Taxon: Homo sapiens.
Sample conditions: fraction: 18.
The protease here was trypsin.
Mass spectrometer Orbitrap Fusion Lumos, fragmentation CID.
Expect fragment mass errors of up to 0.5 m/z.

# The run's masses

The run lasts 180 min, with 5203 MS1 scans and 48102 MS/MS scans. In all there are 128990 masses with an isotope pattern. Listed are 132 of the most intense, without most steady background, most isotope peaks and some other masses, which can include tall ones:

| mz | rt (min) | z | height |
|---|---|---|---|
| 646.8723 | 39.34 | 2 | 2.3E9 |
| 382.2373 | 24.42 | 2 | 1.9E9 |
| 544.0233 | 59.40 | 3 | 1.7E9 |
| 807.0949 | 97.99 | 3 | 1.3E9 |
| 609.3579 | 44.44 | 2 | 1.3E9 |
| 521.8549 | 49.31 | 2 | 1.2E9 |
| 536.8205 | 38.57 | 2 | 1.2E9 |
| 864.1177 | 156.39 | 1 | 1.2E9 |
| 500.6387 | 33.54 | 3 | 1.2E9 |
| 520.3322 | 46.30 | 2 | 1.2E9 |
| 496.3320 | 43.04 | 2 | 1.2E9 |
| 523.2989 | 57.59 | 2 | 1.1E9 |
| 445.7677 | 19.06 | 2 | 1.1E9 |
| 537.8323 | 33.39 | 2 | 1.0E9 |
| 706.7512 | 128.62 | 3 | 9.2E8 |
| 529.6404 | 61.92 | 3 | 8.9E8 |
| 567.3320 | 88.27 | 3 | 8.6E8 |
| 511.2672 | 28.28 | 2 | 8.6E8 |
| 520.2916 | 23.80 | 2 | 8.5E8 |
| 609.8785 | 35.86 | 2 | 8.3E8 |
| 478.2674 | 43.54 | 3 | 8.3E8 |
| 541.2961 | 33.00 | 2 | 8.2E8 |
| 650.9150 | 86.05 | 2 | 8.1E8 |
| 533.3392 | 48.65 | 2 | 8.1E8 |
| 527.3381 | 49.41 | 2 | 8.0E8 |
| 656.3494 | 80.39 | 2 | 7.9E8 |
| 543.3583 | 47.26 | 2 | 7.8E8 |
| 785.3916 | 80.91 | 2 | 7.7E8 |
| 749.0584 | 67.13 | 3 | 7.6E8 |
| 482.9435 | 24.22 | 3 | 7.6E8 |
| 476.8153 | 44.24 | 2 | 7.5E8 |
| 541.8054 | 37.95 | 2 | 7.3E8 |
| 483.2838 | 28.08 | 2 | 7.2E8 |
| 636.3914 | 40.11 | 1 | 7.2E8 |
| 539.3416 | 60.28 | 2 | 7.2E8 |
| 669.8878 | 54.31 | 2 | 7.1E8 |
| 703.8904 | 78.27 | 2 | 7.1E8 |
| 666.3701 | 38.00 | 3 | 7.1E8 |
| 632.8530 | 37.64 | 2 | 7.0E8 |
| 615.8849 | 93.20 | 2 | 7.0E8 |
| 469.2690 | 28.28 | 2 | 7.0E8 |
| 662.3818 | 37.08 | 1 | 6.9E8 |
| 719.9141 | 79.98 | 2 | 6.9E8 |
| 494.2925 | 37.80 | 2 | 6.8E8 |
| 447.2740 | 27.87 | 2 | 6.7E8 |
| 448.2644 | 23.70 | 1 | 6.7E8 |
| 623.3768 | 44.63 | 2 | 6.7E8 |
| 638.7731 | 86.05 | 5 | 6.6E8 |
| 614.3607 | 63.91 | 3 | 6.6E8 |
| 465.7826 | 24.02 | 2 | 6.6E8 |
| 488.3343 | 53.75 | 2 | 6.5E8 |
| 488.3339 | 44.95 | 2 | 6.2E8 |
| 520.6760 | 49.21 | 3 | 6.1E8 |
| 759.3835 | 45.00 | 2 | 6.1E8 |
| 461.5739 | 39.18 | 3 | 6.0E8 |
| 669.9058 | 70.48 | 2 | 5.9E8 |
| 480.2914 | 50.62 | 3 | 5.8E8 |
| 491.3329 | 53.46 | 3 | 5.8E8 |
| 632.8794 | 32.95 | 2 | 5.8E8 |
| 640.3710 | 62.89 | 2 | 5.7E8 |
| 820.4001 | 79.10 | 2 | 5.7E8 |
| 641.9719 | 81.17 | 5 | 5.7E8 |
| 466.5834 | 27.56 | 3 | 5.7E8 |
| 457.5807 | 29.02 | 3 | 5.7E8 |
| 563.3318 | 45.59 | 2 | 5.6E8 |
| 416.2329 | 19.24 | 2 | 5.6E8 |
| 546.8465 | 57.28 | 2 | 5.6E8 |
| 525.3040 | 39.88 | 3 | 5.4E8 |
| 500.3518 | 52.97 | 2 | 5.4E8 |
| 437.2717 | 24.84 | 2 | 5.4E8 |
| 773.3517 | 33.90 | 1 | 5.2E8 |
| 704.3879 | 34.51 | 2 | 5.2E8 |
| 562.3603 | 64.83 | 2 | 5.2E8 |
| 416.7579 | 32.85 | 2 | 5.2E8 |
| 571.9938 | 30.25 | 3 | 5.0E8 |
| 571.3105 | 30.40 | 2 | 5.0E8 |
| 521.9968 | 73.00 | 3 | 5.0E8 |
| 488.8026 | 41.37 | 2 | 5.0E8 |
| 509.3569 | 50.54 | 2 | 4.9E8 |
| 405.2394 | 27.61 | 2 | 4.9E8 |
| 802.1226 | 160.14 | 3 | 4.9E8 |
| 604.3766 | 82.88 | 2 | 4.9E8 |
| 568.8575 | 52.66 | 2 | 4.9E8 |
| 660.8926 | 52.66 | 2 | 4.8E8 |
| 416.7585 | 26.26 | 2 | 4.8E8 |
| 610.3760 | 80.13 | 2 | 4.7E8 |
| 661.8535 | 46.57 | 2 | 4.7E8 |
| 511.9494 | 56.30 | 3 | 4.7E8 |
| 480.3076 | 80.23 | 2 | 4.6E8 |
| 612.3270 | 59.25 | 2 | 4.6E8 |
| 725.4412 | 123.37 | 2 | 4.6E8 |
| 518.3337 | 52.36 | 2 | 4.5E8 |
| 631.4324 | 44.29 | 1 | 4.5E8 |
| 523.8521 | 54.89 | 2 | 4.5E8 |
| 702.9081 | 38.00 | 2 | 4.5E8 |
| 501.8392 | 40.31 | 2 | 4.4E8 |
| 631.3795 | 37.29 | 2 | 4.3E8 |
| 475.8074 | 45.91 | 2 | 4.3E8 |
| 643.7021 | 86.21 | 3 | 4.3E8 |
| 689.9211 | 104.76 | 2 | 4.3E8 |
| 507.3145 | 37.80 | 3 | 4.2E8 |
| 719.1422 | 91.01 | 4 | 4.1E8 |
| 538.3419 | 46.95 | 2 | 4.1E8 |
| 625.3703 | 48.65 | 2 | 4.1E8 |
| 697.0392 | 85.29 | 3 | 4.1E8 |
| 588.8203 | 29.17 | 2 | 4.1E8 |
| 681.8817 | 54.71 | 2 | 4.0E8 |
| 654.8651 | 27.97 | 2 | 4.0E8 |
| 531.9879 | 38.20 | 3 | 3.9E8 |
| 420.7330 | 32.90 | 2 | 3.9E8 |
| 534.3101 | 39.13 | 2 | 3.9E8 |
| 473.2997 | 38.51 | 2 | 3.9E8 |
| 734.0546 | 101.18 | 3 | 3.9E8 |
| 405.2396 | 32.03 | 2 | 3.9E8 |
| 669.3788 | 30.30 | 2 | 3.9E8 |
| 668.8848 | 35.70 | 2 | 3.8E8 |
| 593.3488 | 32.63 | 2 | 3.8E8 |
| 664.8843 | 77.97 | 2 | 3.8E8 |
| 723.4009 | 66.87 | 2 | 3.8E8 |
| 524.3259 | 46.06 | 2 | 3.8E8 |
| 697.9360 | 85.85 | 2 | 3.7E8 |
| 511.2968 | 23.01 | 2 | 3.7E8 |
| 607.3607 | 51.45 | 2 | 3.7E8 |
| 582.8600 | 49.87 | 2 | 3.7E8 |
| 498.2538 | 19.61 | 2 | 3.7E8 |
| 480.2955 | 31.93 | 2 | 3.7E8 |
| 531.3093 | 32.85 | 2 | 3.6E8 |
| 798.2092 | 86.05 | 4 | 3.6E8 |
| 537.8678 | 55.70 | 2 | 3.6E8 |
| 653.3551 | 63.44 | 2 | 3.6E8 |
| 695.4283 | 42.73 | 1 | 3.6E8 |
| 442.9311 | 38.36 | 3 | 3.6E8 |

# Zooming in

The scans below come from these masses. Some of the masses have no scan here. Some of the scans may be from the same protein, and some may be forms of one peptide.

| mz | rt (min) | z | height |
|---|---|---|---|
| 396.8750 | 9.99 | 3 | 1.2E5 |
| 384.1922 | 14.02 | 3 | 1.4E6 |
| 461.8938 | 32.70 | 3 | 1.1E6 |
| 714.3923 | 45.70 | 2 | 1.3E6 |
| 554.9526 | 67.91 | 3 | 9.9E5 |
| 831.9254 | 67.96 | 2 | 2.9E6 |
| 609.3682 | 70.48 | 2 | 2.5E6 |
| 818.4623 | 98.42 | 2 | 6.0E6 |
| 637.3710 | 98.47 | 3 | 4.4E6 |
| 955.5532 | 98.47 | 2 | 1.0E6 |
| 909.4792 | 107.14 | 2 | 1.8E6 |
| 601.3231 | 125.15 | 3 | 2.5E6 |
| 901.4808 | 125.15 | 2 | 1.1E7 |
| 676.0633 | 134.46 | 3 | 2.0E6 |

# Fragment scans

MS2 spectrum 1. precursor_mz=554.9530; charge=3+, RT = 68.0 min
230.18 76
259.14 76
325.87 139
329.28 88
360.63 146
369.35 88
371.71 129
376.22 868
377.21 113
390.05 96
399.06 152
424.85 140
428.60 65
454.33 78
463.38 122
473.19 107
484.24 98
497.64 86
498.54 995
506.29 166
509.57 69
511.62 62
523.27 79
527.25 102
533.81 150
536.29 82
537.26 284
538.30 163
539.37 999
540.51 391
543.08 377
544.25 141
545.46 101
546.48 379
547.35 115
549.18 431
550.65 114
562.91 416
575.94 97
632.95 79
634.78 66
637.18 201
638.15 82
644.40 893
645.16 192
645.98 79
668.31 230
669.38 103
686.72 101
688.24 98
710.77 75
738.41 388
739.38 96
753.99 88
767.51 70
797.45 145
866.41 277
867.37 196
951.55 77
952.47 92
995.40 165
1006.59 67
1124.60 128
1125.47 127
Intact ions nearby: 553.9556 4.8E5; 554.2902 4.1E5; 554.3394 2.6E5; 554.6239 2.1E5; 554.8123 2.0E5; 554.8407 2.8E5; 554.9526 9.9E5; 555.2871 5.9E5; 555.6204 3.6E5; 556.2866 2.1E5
Interpreted peaks: {"y1 +K(tmt)": 376.22, "y2 +Y": 539.37, "y3 +E": 668.31, "y4 +E": 797.45, "y4(2+)": 399.06, "y5(2+) +Q": 463.38, "b3 +(tmt)-EMF": 637.18, "b4 +T": 738.41, "b5 +Q": 866.41, "b6 +E": 995.40, "b6(2+)": 498.54, "b7 +E": 1124.60, "b7(2+)": 562.91, "b8(2+) +Y": 644.40, "y5-18(2+)": 454.33, "b4-18(2+)": 360.63, "b5-18(2+)": 424.85, "prec-18(3+)": 549.18, "y1 13C": 377.21, "y2 13C": 540.51, "b3 13C": 638.15, "y3 13C": 669.38, "b4 13C": 739.38, "b5 13C": 867.37}
Possible sequences:
* (tmt)-EMFTQEEYK(tmt): 99%

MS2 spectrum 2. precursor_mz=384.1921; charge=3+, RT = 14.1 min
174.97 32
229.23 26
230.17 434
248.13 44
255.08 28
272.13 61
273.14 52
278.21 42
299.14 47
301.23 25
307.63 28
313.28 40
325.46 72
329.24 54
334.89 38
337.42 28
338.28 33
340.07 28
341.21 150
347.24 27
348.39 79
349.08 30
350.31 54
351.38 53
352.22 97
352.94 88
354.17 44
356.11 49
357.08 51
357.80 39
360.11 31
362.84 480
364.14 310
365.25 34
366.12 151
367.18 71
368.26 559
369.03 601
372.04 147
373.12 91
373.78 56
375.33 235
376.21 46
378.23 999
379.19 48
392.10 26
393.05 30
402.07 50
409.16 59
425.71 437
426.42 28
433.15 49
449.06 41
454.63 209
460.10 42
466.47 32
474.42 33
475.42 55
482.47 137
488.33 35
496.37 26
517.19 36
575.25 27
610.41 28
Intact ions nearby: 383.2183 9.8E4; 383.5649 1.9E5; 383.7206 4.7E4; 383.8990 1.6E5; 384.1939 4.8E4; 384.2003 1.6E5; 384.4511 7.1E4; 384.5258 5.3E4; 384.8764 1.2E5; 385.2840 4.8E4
Interpreted peaks: {"prec-18(3+)": 378.23}
Possible sequences:
* (tmt)-SHTFNC(cam)R: 80%

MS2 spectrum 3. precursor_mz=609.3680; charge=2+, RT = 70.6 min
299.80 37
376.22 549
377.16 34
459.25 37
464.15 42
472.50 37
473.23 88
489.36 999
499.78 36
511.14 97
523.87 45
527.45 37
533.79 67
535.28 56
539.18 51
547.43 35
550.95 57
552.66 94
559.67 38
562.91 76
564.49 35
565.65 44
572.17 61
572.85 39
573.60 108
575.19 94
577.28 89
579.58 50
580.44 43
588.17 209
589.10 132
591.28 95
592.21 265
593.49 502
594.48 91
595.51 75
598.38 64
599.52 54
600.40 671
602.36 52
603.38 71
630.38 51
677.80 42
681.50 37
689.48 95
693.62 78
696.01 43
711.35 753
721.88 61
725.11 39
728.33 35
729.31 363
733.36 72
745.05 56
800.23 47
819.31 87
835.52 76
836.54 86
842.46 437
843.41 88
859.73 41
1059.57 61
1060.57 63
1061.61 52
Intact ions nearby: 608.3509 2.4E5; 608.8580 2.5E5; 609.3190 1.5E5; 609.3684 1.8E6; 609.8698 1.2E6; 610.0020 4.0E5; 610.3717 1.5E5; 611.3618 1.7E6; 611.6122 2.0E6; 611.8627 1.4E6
Interpreted peaks: {"y1 +K(tmt)": 376.22, "y2 +L": 489.36, "y4 +TV": 689.48, "b7": 630.38, "b8 +V": 729.31, "b9 +L": 842.46, "b6-18": 511.14, "b8-18": 711.35, "prec-18(2+)": 600.40, "y1 13C": 377.16, "b9 13C": 843.41}
Possible sequences:
* (ac)-TAAATATVLK(tmt): 90%

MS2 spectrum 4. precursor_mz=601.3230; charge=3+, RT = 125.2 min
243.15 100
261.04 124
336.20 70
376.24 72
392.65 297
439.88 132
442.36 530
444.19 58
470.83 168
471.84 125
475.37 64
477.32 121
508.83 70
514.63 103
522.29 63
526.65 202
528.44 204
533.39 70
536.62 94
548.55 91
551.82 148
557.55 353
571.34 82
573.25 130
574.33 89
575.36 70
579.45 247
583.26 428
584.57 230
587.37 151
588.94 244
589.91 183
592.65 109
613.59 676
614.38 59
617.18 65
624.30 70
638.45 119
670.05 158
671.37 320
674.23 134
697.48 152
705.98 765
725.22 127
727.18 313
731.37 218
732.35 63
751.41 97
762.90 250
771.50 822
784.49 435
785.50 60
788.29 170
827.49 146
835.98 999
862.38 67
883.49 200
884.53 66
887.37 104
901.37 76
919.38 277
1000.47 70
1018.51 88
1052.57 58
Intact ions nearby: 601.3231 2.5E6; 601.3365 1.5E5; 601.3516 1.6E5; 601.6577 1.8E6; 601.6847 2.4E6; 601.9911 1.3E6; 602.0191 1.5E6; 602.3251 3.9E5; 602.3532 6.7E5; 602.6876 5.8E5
Interpreted peaks: {"y2 +EI": 261.04, "y7": 862.38, "y8 +G": 919.38, "y9 +V": 1018.51, "b4": 671.37, "b4(2+)": 336.20, "b5 +I": 784.49, "b6 +V": 883.49, "b6(2+)": 442.36, "b7(2+) +G": 470.83, "b11(2+)": 705.98, "b12(2+) +M": 771.50, "b13(2+) +E": 835.98, "y2-18": 243.15, "y8-18": 901.37, "y9-18": 1000.47, "b5 13C": 785.50, "b6 13C": 884.53}
Possible sequences:
* (tmt)-VNEVIVGNDQLMEI: 90%

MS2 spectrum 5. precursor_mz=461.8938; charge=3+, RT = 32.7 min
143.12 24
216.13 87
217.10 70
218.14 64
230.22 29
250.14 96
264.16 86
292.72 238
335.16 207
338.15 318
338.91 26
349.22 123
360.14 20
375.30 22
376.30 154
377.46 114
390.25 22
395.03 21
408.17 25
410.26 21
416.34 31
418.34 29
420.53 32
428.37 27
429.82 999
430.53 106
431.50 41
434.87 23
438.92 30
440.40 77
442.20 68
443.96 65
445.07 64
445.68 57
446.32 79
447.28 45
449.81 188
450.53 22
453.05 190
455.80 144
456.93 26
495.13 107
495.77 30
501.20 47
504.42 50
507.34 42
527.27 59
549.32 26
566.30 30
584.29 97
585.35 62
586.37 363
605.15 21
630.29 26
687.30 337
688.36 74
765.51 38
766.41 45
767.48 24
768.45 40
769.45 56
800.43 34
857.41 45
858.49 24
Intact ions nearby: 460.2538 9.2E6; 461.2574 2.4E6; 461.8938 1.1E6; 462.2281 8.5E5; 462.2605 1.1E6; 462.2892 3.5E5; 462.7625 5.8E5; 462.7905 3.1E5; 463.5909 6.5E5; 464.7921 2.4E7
Interpreted peaks: {"y2 +YR": 338.15, "y3 +Y": 501.20, "y4 +E": 630.29, "y5 +G": 687.30, "y6 +I": 800.43, "y7 +G": 857.41, "b1 +(tmt)-C(cam)": 390.25, "b2 +H": 527.27, "b2(2+)": 264.16, "b3 +G": 584.29, "b3(2+)": 292.72, "b4(2+) +I": 349.22, "y5-18(2+)": 335.16, "b3-18": 566.30, "y5 13C": 688.36, "y7 13C": 858.49}
Possible sequences:
* (tmt)-C(cam)HGIGEYYR: 99%

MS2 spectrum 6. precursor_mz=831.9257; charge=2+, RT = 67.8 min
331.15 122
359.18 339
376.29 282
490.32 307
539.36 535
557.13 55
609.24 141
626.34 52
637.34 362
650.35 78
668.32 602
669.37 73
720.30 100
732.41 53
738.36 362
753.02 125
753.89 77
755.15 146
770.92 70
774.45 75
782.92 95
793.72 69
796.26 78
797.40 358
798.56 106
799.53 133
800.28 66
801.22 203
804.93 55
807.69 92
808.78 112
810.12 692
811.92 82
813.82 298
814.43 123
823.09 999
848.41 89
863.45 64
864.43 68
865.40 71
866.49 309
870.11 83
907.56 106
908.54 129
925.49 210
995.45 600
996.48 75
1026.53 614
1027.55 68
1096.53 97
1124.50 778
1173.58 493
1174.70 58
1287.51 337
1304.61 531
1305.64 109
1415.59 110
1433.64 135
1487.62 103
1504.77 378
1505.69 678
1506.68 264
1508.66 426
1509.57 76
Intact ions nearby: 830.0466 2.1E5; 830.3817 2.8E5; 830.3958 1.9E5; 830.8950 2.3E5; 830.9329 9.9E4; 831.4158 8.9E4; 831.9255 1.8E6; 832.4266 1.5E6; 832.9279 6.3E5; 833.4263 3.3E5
The same neutral mass as scan 1, at another charge and at about the same time. The peaks in common include that scan's b4, b5, b6, b7, y1, y2, y3 and y4.
Interpreted peaks: {"y1 +K(tmt)": 376.29, "y2 +Y": 539.36, "y3 +E": 668.32, "y4 +E": 797.40, "y5 +Q": 925.49, "y6 +T": 1026.53, "y7 +F": 1173.58, "y8 +M": 1304.61, "b1 +(tmt)-E": 359.18, "b2 +M": 490.32, "b3 +F": 637.34, "b4 +T": 738.36, "b5 +Q": 866.49, "b6 +E": 995.45, "b7 +E": 1124.50, "b8 +Y": 1287.51, "y3-18": 650.35, "y5-18": 907.56, "y5-17": 908.54, "b4-18": 720.30, "b5-18": 848.41, "a1": 331.15, "a3": 609.24, "a7": 1096.53, "prec-18(2+)": 823.09, "y3 13C": 669.37, "y4 13C": 798.56, "b6 13C": 996.48, "y6 13C": 1027.55, "y7 13C": 1174.70, "y8 13C": 1305.64}
Possible sequences:
* (tmt)-EMFTQEEYK(tmt): 99%

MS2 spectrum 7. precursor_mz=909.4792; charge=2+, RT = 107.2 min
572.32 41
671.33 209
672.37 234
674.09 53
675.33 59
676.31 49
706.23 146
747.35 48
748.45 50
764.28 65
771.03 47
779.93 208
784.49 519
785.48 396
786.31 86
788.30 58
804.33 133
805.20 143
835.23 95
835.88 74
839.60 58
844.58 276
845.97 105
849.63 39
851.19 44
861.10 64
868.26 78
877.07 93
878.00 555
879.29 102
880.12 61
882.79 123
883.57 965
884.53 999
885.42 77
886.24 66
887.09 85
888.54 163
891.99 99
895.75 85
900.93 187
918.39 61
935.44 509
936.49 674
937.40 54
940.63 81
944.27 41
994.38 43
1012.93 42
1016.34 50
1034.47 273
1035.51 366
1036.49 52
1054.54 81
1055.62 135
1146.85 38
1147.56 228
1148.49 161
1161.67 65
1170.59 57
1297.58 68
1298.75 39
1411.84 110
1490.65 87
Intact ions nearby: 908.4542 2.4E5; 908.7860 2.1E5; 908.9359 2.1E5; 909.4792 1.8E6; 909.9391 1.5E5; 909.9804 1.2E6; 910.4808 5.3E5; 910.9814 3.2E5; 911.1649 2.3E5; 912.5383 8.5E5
Against scan 4, the neutral mass is about 16.00 Da heavier. Recurring here: that scan's b4, b5 and b6. Shifted by that mass: scan 4's y8 to 935.44, y9 to 1034.47.
Interpreted peaks: {"y6": 764.28, "y8 +GN": 935.44, "y9 +V": 1034.47, "y10 +I": 1147.56, "b3 +(tmt)-VNE": 572.32, "b4 +V": 671.33, "b5 +I": 784.49, "b6 +V": 883.57, "b7 +G": 940.63, "b8 +N": 1054.54, "b10 +DQ": 1297.58, "y6-17": 747.35, "y8-17": 918.39, "y10 13C": 1148.49, "b10 13C": 1298.75}
Possible sequences:
* (tmt)-VNEVIVGNDQLM(ox)EI: 99%

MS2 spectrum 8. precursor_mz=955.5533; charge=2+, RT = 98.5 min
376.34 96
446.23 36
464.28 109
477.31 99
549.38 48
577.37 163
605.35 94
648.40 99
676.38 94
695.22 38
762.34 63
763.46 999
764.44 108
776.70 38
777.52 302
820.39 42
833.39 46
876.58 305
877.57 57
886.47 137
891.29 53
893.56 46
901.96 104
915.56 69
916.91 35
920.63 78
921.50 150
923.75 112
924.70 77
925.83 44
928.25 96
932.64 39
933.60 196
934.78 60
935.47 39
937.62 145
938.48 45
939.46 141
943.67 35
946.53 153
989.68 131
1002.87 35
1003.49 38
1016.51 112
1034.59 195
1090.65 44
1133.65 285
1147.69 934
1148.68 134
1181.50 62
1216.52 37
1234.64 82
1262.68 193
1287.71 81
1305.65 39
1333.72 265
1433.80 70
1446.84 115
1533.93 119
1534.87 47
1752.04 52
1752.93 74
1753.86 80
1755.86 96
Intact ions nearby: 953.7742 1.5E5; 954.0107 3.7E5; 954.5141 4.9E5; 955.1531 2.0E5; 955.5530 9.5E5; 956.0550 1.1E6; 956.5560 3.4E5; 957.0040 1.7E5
Interpreted peaks: {"y1 +K(tmt)": 376.34, "y2 +T": 477.31, "y3 +Q": 605.35, "y4 +A": 676.38, "y5 +T": 777.52, "y6 +V": 876.58, "y7 +I": 989.68, "y8 +T": 1090.65, "y9 +G": 1147.69, "y10 +D": 1262.68, "y11 +A": 1333.72, "y12 +L": 1446.84, "y13 +S": 1533.93, "b2 +(tmt)-FS": 464.28, "b3 +L": 577.37, "b4 +A": 648.40, "b5 +D": 763.46, "b6 +G": 820.39, "b7 +T": 921.50, "b8 +I": 1034.59, "b9 +V": 1133.65, "b10 +T": 1234.64, "b11 +A": 1305.65, "b12 +Q": 1433.80, "b13 +T": 1534.87, "b2-18": 446.23, "b8-18": 1016.51, "b11-18": 1287.71, "a3": 549.38, "a7": 893.56, "prec-18(2+)": 946.53, "b5 13C": 764.44, "y6 13C": 877.57, "y9 13C": 1148.68}
Possible sequences:
* (tmt)-FSLADGTIVTAQTK(tmt): 99%

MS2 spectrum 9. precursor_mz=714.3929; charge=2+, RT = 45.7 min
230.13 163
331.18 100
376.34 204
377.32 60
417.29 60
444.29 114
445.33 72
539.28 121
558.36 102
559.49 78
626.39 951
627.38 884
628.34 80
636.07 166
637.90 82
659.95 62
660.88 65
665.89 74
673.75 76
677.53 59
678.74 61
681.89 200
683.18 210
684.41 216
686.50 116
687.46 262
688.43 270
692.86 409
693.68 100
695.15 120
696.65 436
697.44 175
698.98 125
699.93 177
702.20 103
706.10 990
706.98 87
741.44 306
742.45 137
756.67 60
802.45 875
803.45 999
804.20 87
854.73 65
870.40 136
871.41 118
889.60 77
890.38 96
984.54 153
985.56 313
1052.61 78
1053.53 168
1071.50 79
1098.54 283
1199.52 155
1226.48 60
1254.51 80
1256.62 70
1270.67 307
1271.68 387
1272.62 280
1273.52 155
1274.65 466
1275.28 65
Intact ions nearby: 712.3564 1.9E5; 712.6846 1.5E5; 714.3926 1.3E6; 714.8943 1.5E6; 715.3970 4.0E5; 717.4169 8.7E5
Interpreted peaks: {"y1 +K(tmt)": 376.34, "y2 +Y": 539.28, "y3 +S": 626.39, "y4 +D": 741.44, "y5 +E": 870.40, "y6 +N": 984.54, "b1 +(tmt)-T": 331.18, "b2 +L": 444.29, "b3 +N": 558.36, "b4 +E": 687.46, "b5 +D": 802.45, "b6 +S": 889.60, "b7 +Y": 1052.61, "y1 13C": 377.32, "y4 13C": 742.45}
Possible sequences:
* (tmt)-TLNEDSYK(tmt): 99%

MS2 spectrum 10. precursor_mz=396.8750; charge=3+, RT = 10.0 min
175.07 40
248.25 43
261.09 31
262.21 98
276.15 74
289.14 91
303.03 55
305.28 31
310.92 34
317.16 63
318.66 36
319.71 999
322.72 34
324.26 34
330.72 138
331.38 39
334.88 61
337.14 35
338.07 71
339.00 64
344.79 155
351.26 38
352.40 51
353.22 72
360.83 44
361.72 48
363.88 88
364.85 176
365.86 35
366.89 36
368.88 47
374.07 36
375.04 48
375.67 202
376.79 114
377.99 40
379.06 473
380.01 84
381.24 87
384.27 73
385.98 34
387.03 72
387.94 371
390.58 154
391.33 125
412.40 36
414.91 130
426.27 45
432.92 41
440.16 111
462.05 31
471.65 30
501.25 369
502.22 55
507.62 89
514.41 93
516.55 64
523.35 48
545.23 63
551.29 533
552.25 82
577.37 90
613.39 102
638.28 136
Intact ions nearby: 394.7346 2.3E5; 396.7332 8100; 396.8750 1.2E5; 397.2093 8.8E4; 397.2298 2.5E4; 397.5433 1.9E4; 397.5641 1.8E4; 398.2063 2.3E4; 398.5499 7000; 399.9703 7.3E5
Interpreted peaks: {"y1 +R": 175.07, "y2 +Y": 338.07, "y3 +Y": 501.25, "y4 +H": 638.28, "y4(2+)": 319.71, "y5(2+) +H": 387.94, "b1 +(tmt)-S": 317.16, "b3 +PH": 551.29, "b4(2+) +H": 344.79, "b6(2+) +YY": 507.62, "a1": 289.14, "a3": 523.35, "y3 13C": 502.22, "b3 13C": 552.25}
Possible sequences:
* (tmt)-SPHHYYR: 99%

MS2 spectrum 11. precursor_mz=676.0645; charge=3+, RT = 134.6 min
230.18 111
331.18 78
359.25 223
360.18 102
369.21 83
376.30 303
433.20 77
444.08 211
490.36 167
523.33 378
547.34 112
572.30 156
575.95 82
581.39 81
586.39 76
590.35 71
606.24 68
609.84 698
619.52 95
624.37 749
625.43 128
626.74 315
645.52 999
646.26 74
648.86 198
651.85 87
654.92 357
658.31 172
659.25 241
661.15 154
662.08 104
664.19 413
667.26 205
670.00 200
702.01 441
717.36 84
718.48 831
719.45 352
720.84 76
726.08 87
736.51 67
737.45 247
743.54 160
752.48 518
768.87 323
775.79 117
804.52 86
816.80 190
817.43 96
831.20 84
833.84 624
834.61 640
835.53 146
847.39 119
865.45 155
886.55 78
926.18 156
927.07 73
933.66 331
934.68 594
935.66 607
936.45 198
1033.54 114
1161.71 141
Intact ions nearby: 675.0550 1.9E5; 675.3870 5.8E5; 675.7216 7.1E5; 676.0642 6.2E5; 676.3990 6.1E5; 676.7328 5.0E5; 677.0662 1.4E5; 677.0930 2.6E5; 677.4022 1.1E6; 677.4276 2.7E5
Interpreted peaks: {"y1 +K(tmt)": 376.30, "y2 +M(ox)": 523.33, "y3 +T": 624.37, "y4 +L": 737.45, "y4(2+)": 369.21, "y6 +GA": 865.45, "y6(2+)": 433.20, "y10(2+)": 654.92, "b3 +(tmt)-YLL": 619.52, "b4 +V": 718.48, "b6 +PA": 886.55, "b7 +F": 1033.54, "b8 +Q": 1161.71, "b8(2+)": 581.39, "b9(2+) +G": 609.84, "b10(2+) +A": 645.52, "b11(2+) +L": 702.01, "b12(2+) +T": 752.48, "y1-17": 359.25, "b12-18(2+)": 743.54, "y3 13C": 625.43, "b4 13C": 719.45}
Possible sequences:
* (tmt)-YLLVPAFQGALTM(ox)K(tmt): 99%

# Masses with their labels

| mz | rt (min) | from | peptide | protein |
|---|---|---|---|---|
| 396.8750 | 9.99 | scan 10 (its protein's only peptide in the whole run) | (tmt)-SPHHYYR | ABLIM3 (rests on one peptide) |
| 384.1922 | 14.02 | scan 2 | (tmt)-SHTFNC(cam)R (uncertain) | NCOA3 (or a close relative), if the peptide is right |
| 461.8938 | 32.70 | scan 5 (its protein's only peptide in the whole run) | (tmt)-C(cam)HGIGEYYR | SLC25A51 (or a close relative) (rests on one peptide) |
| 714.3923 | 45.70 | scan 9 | (tmt)-TLNEDSYK(tmt) | YWHAG (or a close relative) |
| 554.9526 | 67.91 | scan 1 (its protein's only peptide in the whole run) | (tmt)-EMFTQEEYK(tmt) | C5orf22 (rests on one peptide) |
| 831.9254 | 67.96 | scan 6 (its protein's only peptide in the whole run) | (tmt)-EMFTQEEYK(tmt) | C5orf22 (rests on one peptide) |
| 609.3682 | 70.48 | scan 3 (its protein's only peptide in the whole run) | (ac)-TAAATATVLK(tmt) | PHLDA3 (rests on one peptide) |
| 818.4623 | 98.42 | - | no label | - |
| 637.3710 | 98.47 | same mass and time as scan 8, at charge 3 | (tmt)-FSLADGTIVTAQTK(tmt) | NCOA3 |
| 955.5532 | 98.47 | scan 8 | (tmt)-FSLADGTIVTAQTK(tmt) | NCOA3 |
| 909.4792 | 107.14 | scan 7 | (tmt)-VNEVIVGNDQLM(ox)EI | EIF2B3 |
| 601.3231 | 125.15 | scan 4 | (tmt)-VNEVIVGNDQLMEI | EIF2B3 |
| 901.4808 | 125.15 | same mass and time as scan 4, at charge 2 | (tmt)-VNEVIVGNDQLMEI | EIF2B3 |
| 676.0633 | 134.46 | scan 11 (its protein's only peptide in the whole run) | (tmt)-YLLVPAFQGALTM(ox)K(tmt) | IGBP1 (rests on one peptide) |